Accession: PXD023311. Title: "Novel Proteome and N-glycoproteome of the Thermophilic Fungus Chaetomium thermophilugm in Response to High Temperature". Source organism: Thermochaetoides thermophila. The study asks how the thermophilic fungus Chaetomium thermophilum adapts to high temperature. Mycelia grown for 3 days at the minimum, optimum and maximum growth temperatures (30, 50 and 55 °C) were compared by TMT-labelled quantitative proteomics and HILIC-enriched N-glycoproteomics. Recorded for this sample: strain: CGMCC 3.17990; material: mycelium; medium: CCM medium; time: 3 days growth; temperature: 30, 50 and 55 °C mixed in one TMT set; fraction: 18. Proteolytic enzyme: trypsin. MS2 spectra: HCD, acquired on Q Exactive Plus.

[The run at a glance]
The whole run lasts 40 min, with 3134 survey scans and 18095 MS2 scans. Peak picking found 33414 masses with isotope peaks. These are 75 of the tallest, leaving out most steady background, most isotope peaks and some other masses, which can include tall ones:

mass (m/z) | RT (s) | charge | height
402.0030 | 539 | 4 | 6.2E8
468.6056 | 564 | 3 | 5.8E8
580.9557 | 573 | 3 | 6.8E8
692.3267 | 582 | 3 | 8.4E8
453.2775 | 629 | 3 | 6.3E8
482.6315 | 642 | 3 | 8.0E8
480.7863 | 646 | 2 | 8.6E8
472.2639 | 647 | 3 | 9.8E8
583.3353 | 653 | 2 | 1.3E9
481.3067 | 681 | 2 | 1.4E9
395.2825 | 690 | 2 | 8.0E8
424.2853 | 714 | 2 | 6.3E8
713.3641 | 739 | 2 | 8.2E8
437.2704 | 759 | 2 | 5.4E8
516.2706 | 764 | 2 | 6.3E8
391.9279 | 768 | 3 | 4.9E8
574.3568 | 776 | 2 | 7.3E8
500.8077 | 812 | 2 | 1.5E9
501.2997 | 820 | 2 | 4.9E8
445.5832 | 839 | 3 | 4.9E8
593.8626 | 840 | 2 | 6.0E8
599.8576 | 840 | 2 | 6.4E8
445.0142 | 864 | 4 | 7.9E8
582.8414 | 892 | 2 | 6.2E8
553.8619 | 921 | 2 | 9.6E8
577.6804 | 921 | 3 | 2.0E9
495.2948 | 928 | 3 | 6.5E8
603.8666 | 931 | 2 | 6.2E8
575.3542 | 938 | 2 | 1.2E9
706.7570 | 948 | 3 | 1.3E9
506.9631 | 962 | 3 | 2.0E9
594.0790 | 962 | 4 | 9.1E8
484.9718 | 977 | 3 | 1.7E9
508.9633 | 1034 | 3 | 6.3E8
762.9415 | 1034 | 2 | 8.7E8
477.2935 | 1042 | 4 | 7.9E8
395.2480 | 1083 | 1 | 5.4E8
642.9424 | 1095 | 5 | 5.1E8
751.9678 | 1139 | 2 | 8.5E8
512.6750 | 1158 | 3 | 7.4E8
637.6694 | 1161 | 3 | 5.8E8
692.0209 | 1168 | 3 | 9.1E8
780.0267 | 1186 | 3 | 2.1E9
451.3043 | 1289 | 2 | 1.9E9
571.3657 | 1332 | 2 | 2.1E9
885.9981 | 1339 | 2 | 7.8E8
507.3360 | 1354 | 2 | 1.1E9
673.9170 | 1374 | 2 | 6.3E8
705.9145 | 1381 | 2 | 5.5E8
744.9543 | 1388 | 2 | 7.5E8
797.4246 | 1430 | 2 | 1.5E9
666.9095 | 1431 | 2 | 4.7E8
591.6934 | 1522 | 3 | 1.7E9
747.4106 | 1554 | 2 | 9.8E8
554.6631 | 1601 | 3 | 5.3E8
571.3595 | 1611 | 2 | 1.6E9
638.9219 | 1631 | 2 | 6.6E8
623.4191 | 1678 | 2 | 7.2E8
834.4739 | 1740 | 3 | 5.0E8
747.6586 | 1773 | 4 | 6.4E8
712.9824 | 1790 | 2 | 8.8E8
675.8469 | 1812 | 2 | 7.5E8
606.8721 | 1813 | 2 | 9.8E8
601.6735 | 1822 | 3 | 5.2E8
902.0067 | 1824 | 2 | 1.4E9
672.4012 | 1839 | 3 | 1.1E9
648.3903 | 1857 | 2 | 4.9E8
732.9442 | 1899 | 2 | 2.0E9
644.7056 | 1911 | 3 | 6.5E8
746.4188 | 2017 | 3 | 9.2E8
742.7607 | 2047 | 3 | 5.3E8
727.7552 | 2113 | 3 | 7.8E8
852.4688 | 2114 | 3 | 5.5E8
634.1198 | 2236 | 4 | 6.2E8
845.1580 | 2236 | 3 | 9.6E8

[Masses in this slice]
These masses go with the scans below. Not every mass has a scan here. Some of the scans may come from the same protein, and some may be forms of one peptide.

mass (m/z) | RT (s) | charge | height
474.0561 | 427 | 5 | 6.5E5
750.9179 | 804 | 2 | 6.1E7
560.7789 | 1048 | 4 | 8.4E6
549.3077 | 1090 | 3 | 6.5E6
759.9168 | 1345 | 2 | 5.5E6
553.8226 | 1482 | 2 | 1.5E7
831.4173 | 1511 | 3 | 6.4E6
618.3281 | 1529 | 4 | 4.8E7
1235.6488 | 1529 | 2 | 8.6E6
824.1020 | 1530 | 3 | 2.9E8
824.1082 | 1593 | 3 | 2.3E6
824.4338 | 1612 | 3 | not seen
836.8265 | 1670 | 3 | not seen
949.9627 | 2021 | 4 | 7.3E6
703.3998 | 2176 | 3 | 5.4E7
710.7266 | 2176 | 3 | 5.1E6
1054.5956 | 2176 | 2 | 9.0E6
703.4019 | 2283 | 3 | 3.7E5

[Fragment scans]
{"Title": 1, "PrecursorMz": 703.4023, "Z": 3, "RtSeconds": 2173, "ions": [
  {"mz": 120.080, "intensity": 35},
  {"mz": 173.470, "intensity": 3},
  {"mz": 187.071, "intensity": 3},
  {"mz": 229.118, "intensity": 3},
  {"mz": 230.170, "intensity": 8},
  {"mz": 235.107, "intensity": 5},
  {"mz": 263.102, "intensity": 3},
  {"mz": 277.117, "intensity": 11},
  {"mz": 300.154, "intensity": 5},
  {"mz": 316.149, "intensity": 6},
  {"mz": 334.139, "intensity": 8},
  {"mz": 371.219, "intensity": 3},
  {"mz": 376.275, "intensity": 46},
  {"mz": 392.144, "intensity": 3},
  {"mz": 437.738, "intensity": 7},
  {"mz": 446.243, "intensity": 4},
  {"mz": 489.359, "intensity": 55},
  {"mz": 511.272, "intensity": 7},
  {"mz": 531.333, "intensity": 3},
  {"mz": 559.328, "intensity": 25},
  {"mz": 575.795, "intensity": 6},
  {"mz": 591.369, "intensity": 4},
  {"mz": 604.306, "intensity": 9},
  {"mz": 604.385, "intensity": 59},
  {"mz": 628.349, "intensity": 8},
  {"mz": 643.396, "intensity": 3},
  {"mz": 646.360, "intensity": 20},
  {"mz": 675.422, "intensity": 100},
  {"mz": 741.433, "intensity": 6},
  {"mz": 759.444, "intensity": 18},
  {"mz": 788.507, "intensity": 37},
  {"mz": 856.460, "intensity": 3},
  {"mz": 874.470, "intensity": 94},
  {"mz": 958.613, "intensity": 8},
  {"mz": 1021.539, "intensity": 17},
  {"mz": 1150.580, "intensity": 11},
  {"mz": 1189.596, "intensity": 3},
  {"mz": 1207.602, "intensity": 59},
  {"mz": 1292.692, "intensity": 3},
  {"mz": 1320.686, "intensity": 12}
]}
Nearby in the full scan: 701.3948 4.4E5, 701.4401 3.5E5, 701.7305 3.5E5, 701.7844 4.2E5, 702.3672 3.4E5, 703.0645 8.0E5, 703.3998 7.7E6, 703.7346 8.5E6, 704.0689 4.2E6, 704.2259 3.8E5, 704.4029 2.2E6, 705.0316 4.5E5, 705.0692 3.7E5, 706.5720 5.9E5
Sequences that fit:
1) [TMT6plex]-DTISLDFEGLIADIK[TMT6plex] | 0.99
Peak identities: 376.275 is y1, 489.359 is y2, 604.385 is y3, 675.422 is y4, 788.507 is y5, 958.613 is y7, 446.243 is b2, 559.328 is b3, 646.360 is b4, 759.444 is b5, 874.470 is b6, 1021.539 is b7, 1150.580 is b8, 1207.602 is b9, 1320.686 is b10, 628.349 is b4-H2O, 741.433 is b5-H2O, 856.460 is b6-H2O, 1189.596 is b9-H2O, 531.333 is a3, 1292.692 is a10, 187.071 is int EG, 229.118 is int LD, 235.107 is int DF-CO, 263.102 is int DF, 277.117 is int FE, 300.154 is int EGL, 316.149 is int SLD, 334.139 is int FEG, 392.144 is int DFE, 120.080 is Imm-F, 230.170 is cleaved tag

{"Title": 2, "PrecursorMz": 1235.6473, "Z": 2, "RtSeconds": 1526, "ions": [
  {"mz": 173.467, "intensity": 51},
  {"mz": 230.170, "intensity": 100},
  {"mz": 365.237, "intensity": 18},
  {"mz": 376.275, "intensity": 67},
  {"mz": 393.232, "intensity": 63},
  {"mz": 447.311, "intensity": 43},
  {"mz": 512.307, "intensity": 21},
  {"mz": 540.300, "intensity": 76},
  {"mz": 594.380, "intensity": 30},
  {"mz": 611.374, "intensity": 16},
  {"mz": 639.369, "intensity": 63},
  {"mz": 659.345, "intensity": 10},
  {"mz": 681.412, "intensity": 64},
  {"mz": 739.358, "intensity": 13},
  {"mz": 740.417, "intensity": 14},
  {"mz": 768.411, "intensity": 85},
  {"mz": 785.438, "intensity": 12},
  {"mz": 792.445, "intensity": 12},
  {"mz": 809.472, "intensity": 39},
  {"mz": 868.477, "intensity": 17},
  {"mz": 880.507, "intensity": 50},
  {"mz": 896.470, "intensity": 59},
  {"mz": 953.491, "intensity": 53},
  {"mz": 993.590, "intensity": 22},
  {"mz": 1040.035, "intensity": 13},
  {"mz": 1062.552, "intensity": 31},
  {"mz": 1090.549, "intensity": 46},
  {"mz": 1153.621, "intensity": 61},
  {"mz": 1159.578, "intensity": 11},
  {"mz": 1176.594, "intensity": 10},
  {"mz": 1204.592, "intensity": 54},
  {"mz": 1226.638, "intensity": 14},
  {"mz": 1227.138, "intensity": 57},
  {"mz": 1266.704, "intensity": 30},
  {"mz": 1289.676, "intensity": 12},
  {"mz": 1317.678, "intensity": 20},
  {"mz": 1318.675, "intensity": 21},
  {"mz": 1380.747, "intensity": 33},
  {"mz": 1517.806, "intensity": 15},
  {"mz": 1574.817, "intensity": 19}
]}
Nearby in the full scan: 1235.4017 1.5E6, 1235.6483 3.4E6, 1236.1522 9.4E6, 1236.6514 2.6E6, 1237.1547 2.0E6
Sequences that fit:
1) [TMT6plex]-YFVEQGHNIC[Carbamidomethyl]LAQSFAK[TMT6plex] | 0.99
Peak identities: 376.275 is y1, 447.311 is y2, 594.380 is y3, 681.412 is y4, 809.472 is y5, 880.507 is y6, 993.590 is y7, 1153.621 is y8, 1266.704 is y9, 1380.747 is y10, 1517.806 is y11, 1574.817 is y12, 393.232 is b1, 540.300 is b2, 639.369 is b3, 768.411 is b4, 896.470 is b5, 953.491 is b6, 1090.549 is b7, 1204.592 is b8, 1317.678 is b9, 659.345 is b9++, 739.358 is b10++, 792.445 is y5-NH3, 365.237 is a1, 512.307 is a2, 611.374 is a3, 740.417 is a4, 868.477 is a5, 1062.552 is a7, 1176.594 is a8, 1289.676 is a9, 1226.638 is prec-H2O++, 1227.138 is prec-NH3++, 230.170 is cleaved tag, 1318.675 is b9 iso1

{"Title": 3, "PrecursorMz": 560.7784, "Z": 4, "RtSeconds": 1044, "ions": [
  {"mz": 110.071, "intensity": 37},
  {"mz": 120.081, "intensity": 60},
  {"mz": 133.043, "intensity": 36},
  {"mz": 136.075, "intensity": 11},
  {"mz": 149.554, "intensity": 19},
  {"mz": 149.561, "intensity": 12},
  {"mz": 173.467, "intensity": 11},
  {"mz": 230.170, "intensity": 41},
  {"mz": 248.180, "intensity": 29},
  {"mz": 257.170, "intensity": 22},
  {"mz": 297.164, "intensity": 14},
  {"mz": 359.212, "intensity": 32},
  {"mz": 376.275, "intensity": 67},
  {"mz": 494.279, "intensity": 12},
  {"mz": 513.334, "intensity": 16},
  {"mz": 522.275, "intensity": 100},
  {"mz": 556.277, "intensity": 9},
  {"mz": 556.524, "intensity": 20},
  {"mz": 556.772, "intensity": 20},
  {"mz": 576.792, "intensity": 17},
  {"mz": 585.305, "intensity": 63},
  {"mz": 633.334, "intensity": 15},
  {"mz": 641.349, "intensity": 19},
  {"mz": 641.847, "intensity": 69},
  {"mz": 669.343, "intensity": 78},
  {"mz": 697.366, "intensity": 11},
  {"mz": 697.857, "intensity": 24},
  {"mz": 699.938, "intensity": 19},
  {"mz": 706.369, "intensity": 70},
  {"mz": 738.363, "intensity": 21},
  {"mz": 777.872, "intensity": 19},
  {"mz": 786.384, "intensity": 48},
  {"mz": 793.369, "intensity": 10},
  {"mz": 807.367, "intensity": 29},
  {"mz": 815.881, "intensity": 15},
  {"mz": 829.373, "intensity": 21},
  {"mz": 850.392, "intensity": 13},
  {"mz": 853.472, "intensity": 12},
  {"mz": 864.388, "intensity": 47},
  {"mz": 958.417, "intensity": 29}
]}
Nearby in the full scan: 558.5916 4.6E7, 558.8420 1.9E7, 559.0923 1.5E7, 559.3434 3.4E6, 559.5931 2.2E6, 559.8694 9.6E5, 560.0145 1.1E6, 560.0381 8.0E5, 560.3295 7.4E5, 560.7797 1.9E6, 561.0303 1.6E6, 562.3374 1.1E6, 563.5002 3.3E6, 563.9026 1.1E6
Sequences that fit:
1) [TMT6plex]-EYFC[Carbamidomethyl]ELC[Carbamidomethyl]RPENHK[TMT6plex] | 0.99
Peak identities: 376.275 is y1, 513.334 is y2, 257.170 is y2++, 853.472 is y5, 585.305 is y7++, 641.847 is y8++, 706.369 is y9++, 786.384 is y10++, 359.212 is b1, 522.275 is b2, 669.343 is b3, 829.373 is b4, 958.417 is b5, 807.367 is b10++, 864.388 is b11++, 576.792 is y7-NH3++, 633.334 is y8-NH3++, 697.366 is y9-H2O++, 697.857 is y9-NH3++, 777.872 is y10-NH3++, 494.279 is a2, 641.349 is a3, 556.277 is prec-H2O++++, 556.524 is prec-NH3++++, 110.071 is Imm-H, 120.081 is Imm-F, 133.043 is Imm-C(cam), 136.075 is Imm-Y, 230.170 is cleaved tag, 556.772 is prec-NH3++++ iso1

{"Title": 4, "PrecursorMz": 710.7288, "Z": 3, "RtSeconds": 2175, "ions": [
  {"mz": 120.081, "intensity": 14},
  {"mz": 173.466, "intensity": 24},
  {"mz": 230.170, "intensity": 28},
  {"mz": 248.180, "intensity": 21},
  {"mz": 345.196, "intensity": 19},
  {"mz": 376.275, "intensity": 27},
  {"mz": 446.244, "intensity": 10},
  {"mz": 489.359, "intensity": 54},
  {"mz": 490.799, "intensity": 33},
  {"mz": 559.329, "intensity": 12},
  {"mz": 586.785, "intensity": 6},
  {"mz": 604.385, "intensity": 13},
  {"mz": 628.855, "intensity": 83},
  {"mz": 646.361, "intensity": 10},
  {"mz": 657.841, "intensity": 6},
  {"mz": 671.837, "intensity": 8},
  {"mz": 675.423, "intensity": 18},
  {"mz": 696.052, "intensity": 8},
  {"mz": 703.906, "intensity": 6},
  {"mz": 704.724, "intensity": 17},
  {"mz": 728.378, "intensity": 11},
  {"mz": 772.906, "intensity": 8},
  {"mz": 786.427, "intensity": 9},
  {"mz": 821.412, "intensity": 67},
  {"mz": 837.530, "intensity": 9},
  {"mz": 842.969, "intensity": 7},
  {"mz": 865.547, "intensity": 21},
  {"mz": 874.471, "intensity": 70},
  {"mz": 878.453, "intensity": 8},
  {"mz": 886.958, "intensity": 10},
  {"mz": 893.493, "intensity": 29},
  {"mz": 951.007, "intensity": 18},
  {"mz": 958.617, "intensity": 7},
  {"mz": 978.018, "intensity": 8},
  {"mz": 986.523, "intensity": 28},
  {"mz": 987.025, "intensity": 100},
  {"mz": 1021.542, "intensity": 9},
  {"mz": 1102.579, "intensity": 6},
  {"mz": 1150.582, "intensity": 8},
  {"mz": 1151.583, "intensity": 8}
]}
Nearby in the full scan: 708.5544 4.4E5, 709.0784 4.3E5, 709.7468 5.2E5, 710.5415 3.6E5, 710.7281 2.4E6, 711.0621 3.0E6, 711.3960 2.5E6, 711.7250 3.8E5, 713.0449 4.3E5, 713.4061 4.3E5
Against scan 1, this peptide measures about 21.98 Da heavier. The peaks in common include that scan's b4, b6, b7, y1, y2, y3, y4 and y7.
Sequences that fit:
1) [TMT6plex]-DTISLDFEGLIADIK[TMT6plex] with a sodium ion in place of a proton (+21.982 Da); the site is not settled | 0.90
Peak identities: 376.275 is y1, 489.359 is y2, 604.385 is y3, 675.423 is y4, 958.617 is y7, 628.855 is y9++, 786.427 is y12++, 842.969 is y13++, 893.493 is y14++, 345.196 is b1, 446.244 is b2, 559.329 is b3, 646.361 is b4, 874.471 is b6, 1021.542 is b7, 704.724 is prec-H2O+++, 120.081 is Imm-F, 230.170 is cleaved tag

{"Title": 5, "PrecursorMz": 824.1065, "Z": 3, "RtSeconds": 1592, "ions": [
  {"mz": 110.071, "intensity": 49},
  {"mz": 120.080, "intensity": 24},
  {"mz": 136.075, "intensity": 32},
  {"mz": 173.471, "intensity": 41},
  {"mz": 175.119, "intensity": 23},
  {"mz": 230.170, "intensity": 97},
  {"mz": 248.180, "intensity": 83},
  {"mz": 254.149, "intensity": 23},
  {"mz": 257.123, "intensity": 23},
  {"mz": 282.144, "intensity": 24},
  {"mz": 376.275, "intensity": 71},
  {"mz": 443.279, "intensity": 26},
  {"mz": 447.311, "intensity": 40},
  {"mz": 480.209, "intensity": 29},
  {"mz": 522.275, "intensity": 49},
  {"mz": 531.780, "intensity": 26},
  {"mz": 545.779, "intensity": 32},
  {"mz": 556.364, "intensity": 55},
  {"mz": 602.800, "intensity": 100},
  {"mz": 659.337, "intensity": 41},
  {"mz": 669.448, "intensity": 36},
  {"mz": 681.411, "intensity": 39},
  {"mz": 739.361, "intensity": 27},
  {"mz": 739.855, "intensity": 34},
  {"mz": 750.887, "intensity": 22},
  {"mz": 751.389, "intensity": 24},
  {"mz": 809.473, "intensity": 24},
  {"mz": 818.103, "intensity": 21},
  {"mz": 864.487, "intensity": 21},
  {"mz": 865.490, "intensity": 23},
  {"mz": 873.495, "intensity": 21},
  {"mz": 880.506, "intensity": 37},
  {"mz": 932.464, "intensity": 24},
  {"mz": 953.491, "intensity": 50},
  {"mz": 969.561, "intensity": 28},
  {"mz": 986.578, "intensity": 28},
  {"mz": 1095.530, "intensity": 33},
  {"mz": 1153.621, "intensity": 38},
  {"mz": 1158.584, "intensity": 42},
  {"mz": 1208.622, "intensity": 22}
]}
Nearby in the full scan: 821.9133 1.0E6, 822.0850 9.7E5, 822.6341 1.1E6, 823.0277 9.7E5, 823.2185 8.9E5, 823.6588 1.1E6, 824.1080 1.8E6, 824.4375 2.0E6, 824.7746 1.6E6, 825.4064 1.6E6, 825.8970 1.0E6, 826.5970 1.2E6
Same neutral mass as scan 2, in a different charge state. The peaks in common include scan 2's b9++, b10++, y1, y2, y4, y5, y6 and y8.
Sequences that fit:
1) [TMT6plex]-YFVEQGHNIC[Carbamidomethyl]LAQSFAK[TMT6plex] | 0.90
Peak identities: 376.275 is y1, 447.311 is y2, 681.411 is y4, 809.473 is y5, 880.506 is y6, 1153.621 is y8, 953.491 is b6, 545.779 is b7++, 602.800 is b8++, 659.337 is b9++, 739.361 is b10++, 750.887 is y11-NH3++, 818.103 is prec-H2O+++, 110.071 is Imm-H, 120.080 is Imm-F, 136.075 is Imm-Y, 230.170 is cleaved tag, 751.389 is y11-NH3++ iso1

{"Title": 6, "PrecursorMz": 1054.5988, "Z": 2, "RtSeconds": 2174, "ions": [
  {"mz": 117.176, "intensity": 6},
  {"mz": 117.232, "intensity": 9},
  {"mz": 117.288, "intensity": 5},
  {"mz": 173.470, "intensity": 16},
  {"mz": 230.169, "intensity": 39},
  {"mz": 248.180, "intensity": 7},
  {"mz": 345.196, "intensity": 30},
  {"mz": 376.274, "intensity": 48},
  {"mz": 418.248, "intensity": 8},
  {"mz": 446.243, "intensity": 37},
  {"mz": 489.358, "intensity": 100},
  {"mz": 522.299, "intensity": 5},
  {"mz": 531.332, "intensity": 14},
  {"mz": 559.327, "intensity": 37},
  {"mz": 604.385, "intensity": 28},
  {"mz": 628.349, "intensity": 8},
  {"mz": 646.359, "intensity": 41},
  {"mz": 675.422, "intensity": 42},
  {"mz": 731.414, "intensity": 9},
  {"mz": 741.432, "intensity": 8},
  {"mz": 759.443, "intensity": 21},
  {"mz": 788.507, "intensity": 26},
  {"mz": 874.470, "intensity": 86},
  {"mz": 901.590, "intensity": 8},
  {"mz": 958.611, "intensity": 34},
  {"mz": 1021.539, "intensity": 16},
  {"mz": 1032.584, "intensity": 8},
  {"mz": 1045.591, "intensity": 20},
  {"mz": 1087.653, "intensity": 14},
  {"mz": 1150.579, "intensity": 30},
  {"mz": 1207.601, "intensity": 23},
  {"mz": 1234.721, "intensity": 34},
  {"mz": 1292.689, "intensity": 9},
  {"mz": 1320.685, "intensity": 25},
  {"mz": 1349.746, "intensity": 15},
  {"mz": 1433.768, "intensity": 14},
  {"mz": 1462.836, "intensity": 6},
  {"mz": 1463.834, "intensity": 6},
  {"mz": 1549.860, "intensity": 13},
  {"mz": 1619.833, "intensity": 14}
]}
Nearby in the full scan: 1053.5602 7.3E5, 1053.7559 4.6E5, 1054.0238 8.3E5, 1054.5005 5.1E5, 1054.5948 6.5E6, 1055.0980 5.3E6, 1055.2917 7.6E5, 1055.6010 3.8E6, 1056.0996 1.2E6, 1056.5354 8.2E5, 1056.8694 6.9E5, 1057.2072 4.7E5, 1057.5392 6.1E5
The same neutral mass as scan 1, at another charge and at about the same time. Recurring here: scan 1's b9, b10, y1, y2, y3, y4, y5 and y7.
Sequences that fit:
1) [TMT6plex]-DTISLDFEGLIADIK[TMT6plex] | 0.99
Peak identities: 376.274 is y1, 489.358 is y2, 604.385 is y3, 675.422 is y4, 788.507 is y5, 901.590 is y6, 958.611 is y7, 1087.653 is y8, 1234.721 is y9, 1349.746 is y10, 1462.836 is y11, 1549.860 is y12, 345.196 is b1, 446.243 is b2, 559.327 is b3, 646.359 is b4, 759.443 is b5, 874.470 is b6, 1021.539 is b7, 1150.579 is b8, 1207.601 is b9, 1320.685 is b10, 1433.768 is b11, 1619.833 is b13, 628.349 is b4-H2O, 741.432 is b5-H2O, 418.248 is a2, 531.332 is a3, 1292.689 is a10, 1045.591 is prec-H2O++, 230.169 is cleaved tag, 1463.834 is y11 iso1

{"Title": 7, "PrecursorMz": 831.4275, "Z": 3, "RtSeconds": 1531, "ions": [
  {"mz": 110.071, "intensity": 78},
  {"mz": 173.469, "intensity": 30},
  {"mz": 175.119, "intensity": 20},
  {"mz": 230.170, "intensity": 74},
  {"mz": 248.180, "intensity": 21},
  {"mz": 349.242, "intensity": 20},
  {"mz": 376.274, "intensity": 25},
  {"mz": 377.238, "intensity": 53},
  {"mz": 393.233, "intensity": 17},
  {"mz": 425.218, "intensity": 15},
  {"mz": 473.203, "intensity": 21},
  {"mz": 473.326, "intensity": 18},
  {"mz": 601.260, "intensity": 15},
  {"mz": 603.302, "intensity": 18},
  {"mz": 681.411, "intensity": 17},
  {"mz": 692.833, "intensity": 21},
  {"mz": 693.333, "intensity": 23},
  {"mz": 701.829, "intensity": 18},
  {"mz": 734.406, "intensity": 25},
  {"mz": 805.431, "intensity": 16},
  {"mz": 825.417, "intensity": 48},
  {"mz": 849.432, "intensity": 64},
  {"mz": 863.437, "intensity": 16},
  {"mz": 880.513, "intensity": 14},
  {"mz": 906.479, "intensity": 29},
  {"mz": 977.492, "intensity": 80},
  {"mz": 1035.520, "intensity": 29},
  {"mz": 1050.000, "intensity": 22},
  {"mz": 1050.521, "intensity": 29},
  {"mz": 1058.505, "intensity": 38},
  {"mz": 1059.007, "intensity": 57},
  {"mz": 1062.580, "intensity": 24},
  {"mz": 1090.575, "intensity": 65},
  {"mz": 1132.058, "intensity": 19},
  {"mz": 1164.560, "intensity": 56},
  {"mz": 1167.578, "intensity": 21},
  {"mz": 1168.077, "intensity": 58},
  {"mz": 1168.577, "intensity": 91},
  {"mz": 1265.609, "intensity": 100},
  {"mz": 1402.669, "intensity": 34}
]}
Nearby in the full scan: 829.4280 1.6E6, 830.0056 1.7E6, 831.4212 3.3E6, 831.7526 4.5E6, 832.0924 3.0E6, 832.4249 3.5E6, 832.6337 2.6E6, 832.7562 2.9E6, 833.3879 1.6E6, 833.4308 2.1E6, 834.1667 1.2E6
Sequences that fit: no confident match

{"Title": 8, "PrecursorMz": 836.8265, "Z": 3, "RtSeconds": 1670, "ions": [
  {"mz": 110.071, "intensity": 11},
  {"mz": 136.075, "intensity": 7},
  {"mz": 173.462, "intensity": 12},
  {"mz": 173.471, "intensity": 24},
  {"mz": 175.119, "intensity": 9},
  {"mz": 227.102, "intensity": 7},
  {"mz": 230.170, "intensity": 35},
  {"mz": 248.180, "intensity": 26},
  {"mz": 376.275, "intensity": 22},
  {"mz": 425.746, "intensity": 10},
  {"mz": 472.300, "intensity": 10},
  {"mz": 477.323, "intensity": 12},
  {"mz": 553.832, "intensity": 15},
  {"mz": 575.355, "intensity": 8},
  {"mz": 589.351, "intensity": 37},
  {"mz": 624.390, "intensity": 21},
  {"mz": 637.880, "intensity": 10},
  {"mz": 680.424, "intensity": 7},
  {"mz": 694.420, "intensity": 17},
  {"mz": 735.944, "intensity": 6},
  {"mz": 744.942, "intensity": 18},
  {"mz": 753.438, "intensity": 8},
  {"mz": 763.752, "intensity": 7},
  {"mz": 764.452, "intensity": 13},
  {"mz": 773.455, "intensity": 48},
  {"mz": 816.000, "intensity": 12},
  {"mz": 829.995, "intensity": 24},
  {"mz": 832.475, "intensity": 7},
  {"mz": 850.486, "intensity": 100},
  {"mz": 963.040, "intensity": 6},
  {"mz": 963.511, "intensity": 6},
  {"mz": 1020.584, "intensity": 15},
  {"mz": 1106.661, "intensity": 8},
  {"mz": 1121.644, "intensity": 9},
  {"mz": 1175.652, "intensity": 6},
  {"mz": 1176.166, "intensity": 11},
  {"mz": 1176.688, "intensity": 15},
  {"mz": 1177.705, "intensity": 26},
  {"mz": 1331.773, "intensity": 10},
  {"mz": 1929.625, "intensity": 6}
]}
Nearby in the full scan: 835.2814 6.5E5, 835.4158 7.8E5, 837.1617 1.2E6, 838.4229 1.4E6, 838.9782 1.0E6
Sequences that fit:
1) [TMT6plex]-LNK[TMT6plex]EYAPITGLPEFTK[TMT6plex] | 0.99
Peak identities: 376.275 is y1, 477.323 is y2, 624.390 is y3, 753.438 is y4, 850.486 is y5, 425.746 is y5++, 1020.584 is y7, 1121.644 is y8, 1331.773 is y10, 472.300 is b4++, 1106.661 is b5, 553.832 is b5++, 1177.705 is b6, 589.351 is b6++, 637.880 is b7++, 694.420 is b8++, 744.942 is b9++, 773.455 is b10++, 829.995 is b11++, 832.475 is y5-H2O, 735.944 is b9-H2O++, 764.452 is b10-H2O++, 227.102 is int PE, 136.075 is Imm-Y, 230.170 is cleaved tag

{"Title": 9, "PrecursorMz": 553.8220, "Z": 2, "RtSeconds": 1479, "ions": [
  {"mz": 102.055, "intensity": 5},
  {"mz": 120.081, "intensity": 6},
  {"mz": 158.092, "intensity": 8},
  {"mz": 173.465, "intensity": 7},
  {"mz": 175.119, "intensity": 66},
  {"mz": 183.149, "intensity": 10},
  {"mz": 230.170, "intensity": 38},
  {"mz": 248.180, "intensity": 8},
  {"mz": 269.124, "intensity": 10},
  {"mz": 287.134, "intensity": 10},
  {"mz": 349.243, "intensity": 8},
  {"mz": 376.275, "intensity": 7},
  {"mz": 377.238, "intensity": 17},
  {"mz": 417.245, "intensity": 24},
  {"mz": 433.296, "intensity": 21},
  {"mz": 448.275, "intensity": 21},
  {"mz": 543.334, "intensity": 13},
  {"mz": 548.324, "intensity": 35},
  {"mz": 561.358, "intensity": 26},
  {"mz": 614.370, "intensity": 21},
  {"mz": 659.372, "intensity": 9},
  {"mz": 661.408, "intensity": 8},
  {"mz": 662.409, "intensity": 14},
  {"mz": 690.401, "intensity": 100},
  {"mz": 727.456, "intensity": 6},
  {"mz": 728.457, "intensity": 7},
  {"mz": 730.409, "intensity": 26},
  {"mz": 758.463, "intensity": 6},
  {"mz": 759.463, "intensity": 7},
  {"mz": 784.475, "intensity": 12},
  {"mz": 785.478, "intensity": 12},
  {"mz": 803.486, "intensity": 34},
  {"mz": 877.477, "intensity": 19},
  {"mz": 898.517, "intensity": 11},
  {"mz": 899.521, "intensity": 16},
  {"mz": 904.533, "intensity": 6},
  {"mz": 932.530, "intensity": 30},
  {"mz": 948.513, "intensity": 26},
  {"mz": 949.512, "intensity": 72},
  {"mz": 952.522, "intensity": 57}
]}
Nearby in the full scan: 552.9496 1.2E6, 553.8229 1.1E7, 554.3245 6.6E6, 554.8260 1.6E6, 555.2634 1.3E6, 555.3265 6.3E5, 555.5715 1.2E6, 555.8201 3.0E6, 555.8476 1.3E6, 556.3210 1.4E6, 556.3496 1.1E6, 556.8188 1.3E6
Sequences that fit:
1) [TMT6plex]-FALEIER | 0.99
Peak identities: 175.119 is y1, 417.245 is y3, 659.372 is y5, 730.409 is y6, 377.238 is b1, 448.275 is b2, 561.358 is b3, 690.401 is b4, 803.486 is b5, 932.530 is b6, 158.092 is y1-NH3, 287.134 is y2-NH3, 785.478 is b5-H2O, 349.243 is a1, 662.409 is a4, 904.533 is a6, 102.055 is Imm-E, 120.081 is Imm-F, 230.170 is cleaved tag

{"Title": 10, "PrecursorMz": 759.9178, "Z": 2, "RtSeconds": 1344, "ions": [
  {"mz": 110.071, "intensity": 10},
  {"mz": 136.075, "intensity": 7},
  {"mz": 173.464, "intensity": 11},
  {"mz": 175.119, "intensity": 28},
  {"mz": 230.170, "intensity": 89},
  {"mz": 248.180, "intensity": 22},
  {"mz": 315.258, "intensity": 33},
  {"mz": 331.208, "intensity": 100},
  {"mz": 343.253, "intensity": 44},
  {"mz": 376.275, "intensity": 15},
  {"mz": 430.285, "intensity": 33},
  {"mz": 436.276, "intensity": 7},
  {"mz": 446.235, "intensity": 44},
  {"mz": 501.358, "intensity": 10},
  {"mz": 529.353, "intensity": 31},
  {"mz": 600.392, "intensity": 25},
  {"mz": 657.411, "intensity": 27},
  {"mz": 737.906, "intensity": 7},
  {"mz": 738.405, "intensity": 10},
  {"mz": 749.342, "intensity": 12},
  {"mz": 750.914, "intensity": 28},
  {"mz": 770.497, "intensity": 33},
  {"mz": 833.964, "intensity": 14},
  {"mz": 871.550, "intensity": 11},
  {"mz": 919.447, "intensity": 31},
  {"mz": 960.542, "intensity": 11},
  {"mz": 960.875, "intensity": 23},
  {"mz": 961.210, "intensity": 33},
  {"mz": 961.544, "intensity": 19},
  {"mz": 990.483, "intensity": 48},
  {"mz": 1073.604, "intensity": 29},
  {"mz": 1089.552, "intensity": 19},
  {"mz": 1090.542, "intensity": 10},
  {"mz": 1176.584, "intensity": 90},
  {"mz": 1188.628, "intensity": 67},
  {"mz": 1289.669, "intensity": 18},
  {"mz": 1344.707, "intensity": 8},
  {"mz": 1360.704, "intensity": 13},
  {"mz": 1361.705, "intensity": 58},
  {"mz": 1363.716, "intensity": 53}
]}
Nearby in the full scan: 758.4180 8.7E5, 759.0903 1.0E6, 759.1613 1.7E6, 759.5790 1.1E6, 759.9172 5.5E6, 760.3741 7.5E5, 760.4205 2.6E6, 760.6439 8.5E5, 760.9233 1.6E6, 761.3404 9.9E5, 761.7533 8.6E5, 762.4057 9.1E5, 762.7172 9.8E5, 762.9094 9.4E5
Sequences that fit:
1) [TMT6plex]-ISVAGITSDN[Deamidated]VGR | 0.99
Peak identities: 175.119 is y1, 331.208 is y3, 446.235 is y4, 749.342 is y7, 919.447 is y9, 990.483 is y10, 1089.552 is y11, 1176.584 is y12, 343.253 is b1, 430.285 is b2, 529.353 is b3, 600.392 is b4, 657.411 is b5, 770.497 is b6, 871.550 is b7, 1073.604 is b9, 1188.628 is b10, 1344.707 is b12, 315.258 is a1, 501.358 is a3, 750.914 is prec-H2O++, 230.170 is cleaved tag

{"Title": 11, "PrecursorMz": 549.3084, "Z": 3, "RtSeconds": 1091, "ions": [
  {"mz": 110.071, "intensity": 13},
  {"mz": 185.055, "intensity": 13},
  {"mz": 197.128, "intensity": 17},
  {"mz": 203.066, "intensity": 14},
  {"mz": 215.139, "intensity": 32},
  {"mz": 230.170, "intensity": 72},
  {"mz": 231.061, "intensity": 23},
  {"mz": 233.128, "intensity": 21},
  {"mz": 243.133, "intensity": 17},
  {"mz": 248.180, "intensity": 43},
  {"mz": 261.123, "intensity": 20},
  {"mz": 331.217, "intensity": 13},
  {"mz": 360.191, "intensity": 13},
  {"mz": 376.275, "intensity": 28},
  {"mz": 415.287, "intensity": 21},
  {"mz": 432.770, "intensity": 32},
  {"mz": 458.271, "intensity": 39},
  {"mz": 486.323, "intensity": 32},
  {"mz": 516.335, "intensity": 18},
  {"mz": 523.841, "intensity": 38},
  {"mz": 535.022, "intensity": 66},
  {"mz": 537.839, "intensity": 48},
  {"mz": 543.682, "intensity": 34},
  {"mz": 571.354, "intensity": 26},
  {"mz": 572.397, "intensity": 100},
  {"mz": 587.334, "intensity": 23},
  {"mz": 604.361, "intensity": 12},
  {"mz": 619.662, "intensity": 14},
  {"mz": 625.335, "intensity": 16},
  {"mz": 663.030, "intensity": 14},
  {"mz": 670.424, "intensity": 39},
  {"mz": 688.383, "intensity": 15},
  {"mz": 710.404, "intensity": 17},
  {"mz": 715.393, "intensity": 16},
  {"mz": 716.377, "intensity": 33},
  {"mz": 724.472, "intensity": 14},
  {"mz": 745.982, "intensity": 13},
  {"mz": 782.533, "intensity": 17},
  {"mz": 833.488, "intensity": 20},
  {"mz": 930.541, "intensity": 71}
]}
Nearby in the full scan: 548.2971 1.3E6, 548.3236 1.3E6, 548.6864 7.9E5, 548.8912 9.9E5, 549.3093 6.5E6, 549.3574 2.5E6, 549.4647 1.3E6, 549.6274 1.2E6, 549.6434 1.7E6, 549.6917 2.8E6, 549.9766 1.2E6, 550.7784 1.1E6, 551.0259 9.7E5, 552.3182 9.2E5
Sequences that fit:
1) DDAGK[TMT6plex]PYVLPSVR | 0.99
Peak identities: 458.271 is y4, 571.354 is y5, 670.424 is y6, 833.488 is y7, 930.541 is y8, 231.061 is b2, 716.377 is b5, 203.066 is a2, 688.383 is a5, 360.191 is int PYV, 486.323 is int AGK[TMT6plex], 230.170 is cleaved tag

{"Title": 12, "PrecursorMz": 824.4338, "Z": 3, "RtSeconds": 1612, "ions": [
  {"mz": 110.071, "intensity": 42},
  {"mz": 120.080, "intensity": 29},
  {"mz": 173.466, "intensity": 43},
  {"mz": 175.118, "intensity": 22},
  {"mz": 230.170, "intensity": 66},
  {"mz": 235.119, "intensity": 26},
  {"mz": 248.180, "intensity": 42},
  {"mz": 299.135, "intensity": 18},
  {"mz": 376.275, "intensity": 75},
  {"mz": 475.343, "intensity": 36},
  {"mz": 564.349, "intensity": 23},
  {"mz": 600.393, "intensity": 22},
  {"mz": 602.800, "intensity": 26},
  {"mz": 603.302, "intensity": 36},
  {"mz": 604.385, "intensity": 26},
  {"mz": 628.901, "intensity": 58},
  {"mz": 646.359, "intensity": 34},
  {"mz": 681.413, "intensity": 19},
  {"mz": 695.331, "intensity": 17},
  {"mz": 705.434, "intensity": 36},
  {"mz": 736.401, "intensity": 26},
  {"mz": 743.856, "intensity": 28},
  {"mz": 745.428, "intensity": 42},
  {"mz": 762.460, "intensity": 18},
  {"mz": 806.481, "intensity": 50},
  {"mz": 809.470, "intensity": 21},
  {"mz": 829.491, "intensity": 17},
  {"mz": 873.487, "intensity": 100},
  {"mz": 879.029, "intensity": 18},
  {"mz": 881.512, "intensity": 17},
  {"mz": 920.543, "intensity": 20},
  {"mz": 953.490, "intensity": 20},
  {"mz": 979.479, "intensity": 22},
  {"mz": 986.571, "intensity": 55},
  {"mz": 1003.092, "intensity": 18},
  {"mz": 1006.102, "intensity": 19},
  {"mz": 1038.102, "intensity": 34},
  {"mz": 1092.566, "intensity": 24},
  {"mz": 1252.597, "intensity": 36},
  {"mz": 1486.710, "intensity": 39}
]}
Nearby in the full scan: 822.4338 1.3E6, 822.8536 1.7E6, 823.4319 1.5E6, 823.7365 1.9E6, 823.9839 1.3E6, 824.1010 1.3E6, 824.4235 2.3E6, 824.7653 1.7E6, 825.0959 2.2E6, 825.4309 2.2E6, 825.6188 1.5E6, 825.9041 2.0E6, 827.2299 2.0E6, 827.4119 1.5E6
Sequences that fit:
1) [TMT6plex]-YFVEQGHNIC[Carbamidomethyl]LAQSFAK[TMT6plex] selected as M+1 | 0.55
Peak identities: 376.275 is y1, 681.413 is y4, 809.470 is y5, 953.490 is b6, 602.800 is b8++, 110.071 is Imm-H, 120.080 is Imm-F, 230.170 is cleaved tag, 603.302 is b8++ iso1

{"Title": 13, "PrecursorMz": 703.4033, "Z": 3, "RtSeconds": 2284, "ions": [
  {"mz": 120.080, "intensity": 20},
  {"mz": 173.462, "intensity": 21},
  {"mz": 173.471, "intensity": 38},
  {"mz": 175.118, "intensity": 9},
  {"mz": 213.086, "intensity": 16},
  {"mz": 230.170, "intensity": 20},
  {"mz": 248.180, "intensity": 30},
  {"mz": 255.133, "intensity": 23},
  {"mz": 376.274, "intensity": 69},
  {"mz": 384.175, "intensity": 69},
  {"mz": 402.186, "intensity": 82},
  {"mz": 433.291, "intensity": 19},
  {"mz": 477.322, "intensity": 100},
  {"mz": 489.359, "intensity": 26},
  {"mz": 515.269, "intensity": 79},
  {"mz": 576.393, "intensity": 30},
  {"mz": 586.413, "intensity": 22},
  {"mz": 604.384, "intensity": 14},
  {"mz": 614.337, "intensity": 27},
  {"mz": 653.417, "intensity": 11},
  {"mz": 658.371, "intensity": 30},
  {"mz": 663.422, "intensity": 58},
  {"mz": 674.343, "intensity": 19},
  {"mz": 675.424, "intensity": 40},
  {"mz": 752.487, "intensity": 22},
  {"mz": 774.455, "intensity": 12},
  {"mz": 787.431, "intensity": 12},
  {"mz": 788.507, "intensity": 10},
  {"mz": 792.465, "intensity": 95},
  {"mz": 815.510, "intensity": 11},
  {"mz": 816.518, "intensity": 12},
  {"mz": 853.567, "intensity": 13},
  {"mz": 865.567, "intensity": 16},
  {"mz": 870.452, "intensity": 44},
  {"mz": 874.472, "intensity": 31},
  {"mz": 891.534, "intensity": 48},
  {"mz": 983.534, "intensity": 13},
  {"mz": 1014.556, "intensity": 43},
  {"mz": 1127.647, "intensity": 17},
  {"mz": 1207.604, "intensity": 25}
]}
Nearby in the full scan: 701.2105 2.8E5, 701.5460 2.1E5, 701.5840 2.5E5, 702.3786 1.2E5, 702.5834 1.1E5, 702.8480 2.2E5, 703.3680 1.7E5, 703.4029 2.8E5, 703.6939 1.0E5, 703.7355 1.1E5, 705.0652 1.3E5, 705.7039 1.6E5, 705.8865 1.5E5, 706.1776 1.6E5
Same precursor as scan 1, but 2 min later. Recurring here: that scan's b6, b9, y1, y2, y3, y4 and y5.
Sequences that fit:
1) [TMT6plex]-DTISLDFEGLIADIK[TMT6plex] | 0.99
Peak identities: 376.274 is y1, 489.359 is y2, 604.384 is y3, 675.424 is y4, 788.507 is y5, 874.472 is b6, 1207.604 is b9, 120.080 is Imm-F, 230.170 is cleaved tag

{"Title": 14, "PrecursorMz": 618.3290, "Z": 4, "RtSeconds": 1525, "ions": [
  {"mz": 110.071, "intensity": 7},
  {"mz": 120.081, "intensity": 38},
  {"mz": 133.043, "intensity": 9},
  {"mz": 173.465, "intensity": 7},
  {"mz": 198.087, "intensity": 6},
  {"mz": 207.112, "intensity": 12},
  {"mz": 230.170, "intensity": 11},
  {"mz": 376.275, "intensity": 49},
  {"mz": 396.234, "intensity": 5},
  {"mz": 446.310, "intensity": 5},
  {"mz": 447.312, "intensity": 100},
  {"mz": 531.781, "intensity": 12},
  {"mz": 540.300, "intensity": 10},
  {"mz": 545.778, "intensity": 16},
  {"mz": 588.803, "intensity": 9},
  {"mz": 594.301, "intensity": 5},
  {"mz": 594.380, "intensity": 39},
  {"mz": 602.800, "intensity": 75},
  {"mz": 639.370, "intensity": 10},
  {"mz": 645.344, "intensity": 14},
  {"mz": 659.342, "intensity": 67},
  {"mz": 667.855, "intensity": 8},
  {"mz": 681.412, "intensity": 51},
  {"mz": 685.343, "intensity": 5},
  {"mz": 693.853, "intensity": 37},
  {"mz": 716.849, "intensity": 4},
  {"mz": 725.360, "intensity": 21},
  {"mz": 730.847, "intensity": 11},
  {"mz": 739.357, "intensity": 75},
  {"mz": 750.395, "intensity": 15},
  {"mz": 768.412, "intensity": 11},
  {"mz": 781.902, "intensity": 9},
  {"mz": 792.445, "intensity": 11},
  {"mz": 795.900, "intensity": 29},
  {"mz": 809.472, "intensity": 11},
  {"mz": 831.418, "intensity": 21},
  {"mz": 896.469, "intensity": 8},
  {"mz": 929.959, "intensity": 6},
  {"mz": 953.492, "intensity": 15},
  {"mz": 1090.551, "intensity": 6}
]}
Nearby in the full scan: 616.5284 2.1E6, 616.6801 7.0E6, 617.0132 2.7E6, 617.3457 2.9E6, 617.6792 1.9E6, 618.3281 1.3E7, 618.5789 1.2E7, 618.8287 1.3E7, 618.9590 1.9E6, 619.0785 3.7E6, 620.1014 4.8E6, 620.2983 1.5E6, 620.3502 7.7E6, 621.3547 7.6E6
The same neutral mass as scan 2, at another charge and at about the same time. Shared peaks include scan 2's b7, b9++, b10++, y1, y2, y3, y4 and y5.
Sequences that fit:
1) [TMT6plex]-YFVEQGHNIC[Carbamidomethyl]LAQSFAK[TMT6plex] | 0.99
Peak identities: 376.275 is y1, 447.312 is y2, 594.380 is y3, 681.412 is y4, 809.472 is y5, 540.300 is b2, 639.370 is b3, 768.412 is b4, 896.469 is b5, 953.492 is b6, 1090.551 is b7, 545.778 is b7++, 602.800 is b8++, 659.342 is b9++, 739.357 is b10++, 795.900 is b11++, 831.418 is b12++, 792.445 is y5-NH3, 396.234 is y5-H2O++, 750.395 is b4-H2O, 730.847 is b10-NH3++, 929.959 is b14-H2O++, 110.071 is Imm-H, 120.081 is Imm-F, 133.043 is Imm-C(cam), 230.170 is cleaved tag

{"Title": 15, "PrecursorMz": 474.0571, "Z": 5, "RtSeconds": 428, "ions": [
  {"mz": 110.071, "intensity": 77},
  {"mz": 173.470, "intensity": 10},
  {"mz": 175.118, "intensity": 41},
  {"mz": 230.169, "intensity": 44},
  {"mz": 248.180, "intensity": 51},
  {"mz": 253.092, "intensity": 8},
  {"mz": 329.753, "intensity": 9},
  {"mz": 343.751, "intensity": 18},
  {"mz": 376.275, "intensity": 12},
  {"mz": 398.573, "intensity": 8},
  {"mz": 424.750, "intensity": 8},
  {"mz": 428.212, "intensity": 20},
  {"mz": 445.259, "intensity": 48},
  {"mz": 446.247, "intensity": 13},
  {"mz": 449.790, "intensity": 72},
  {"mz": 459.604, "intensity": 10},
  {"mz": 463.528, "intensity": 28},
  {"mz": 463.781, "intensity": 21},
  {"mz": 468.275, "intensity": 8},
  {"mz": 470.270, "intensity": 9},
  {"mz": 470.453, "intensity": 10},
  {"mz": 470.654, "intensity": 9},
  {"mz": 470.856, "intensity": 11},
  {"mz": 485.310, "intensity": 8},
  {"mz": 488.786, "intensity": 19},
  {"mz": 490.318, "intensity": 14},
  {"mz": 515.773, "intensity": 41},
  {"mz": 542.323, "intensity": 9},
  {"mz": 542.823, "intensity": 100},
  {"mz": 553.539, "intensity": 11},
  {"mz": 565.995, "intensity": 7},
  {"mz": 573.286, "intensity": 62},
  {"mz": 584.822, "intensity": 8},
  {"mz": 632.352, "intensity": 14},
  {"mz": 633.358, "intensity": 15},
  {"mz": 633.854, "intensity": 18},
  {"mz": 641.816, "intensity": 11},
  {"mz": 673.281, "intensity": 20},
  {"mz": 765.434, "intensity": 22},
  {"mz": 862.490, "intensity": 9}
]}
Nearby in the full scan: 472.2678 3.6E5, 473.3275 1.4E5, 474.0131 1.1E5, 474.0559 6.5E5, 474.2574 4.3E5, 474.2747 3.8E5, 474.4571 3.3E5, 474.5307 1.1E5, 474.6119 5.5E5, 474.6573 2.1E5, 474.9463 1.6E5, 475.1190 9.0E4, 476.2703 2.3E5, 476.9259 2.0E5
Sequences that fit:
1) [TMT6plex]-K[TMT6plex]VPDADHDK[TMT6plex]GGC[Carbamidomethyl]SHR | 0.99
Peak identities: 175.118 is y1, 673.281 is y6, 515.773 is y7++, 573.286 is y8++, 641.816 is y9++, 428.212 is y9+++, 343.751 is b2++, 449.790 is b4++, 485.310 is b5++, 542.823 is b6++, 446.247 is b8+++, 470.453 is prec-H2O^5, 470.654 is prec-NH3^5, 253.092 is int DH, 110.071 is Imm-H, 230.169 is cleaved tag, 470.856 is prec-NH3^5 iso1

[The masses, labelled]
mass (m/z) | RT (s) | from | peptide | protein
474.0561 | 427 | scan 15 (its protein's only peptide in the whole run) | [TMT6plex]-K[TMT6plex]VPDADHDK[TMT6plex]GGC[Carbamidomethyl]SHR | Type 1 phosphatases regulator (G0S049) (rests on one peptide)
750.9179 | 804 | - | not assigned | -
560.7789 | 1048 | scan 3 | [TMT6plex]-EYFC[Carbamidomethyl]ELC[Carbamidomethyl]RPENHK[TMT6plex] | Transcription factor BYE1 (G0SEK8)
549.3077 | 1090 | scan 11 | DDAGK[TMT6plex]PYVLPSVR | Aspartate aminotransferase (G0RYU4)
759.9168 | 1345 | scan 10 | [TMT6plex]-ISVAGITSDN[Deamidated]VGR | Aspartate aminotransferase (G0RYU4)
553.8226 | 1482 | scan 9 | [TMT6plex]-FALEIER | Transcription factor BYE1 (G0SEK8)
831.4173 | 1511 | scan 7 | not assigned | -
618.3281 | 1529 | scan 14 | [TMT6plex]-YFVEQGHNIC[Carbamidomethyl]LAQSFAK[TMT6plex] | Aspartate aminotransferase (G0RYU4)
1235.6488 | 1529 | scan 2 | [TMT6plex]-YFVEQGHNIC[Carbamidomethyl]LAQSFAK[TMT6plex] | Aspartate aminotransferase (G0RYU4)
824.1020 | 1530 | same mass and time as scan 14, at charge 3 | [TMT6plex]-YFVEQGHNIC[Carbamidomethyl]LAQSFAK[TMT6plex] | Aspartate aminotransferase (G0RYU4)
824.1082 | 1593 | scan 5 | [TMT6plex]-YFVEQGHNIC[Carbamidomethyl]LAQSFAK[TMT6plex] | Aspartate aminotransferase (G0RYU4)
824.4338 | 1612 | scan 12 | [TMT6plex]-YFVEQGHNIC[Carbamidomethyl]LAQSFAK[TMT6plex] selected as M+1 (uncertain) | Aspartate aminotransferase (G0RYU4), if the peptide is right
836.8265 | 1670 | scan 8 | [TMT6plex]-LNK[TMT6plex]EYAPITGLPEFTK[TMT6plex] | Aspartate aminotransferase (G0RYU4)
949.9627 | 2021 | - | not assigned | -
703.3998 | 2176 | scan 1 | [TMT6plex]-DTISLDFEGLIADIK[TMT6plex] | Aspartate aminotransferase (G0RYU4)
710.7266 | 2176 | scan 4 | [TMT6plex]-DTISLDFEGLIADIK[TMT6plex] with a sodium ion in place of a proton (+21.982 Da) (unlocalised) | Aspartate aminotransferase (G0RYU4)
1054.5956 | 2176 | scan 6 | [TMT6plex]-DTISLDFEGLIADIK[TMT6plex] | Aspartate aminotransferase (G0RYU4)
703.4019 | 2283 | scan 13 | [TMT6plex]-DTISLDFEGLIADIK[TMT6plex] | Aspartate aminotransferase (G0RYU4)

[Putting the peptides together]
- Scans 1, 2, 4, 5, 6, 8, 10, 11, 13 and 14: 5 peptides of Aspartate aminotransferase (CTHT_0000600, G0RYU4, Chaetomium thermophilum). These scans cover residues 62-74, 85-100, 176-190, 254-270 and 399-411 of its 421 residues. Scan 12 may belong here too.
- Scans 3 and 9: 2 peptides of Transcription factor BYE1 (CTHT_0064100, G0SEK8, Chaetomium thermophilum). These scans cover residues 160-172 and 350-356 of its 1079 residues.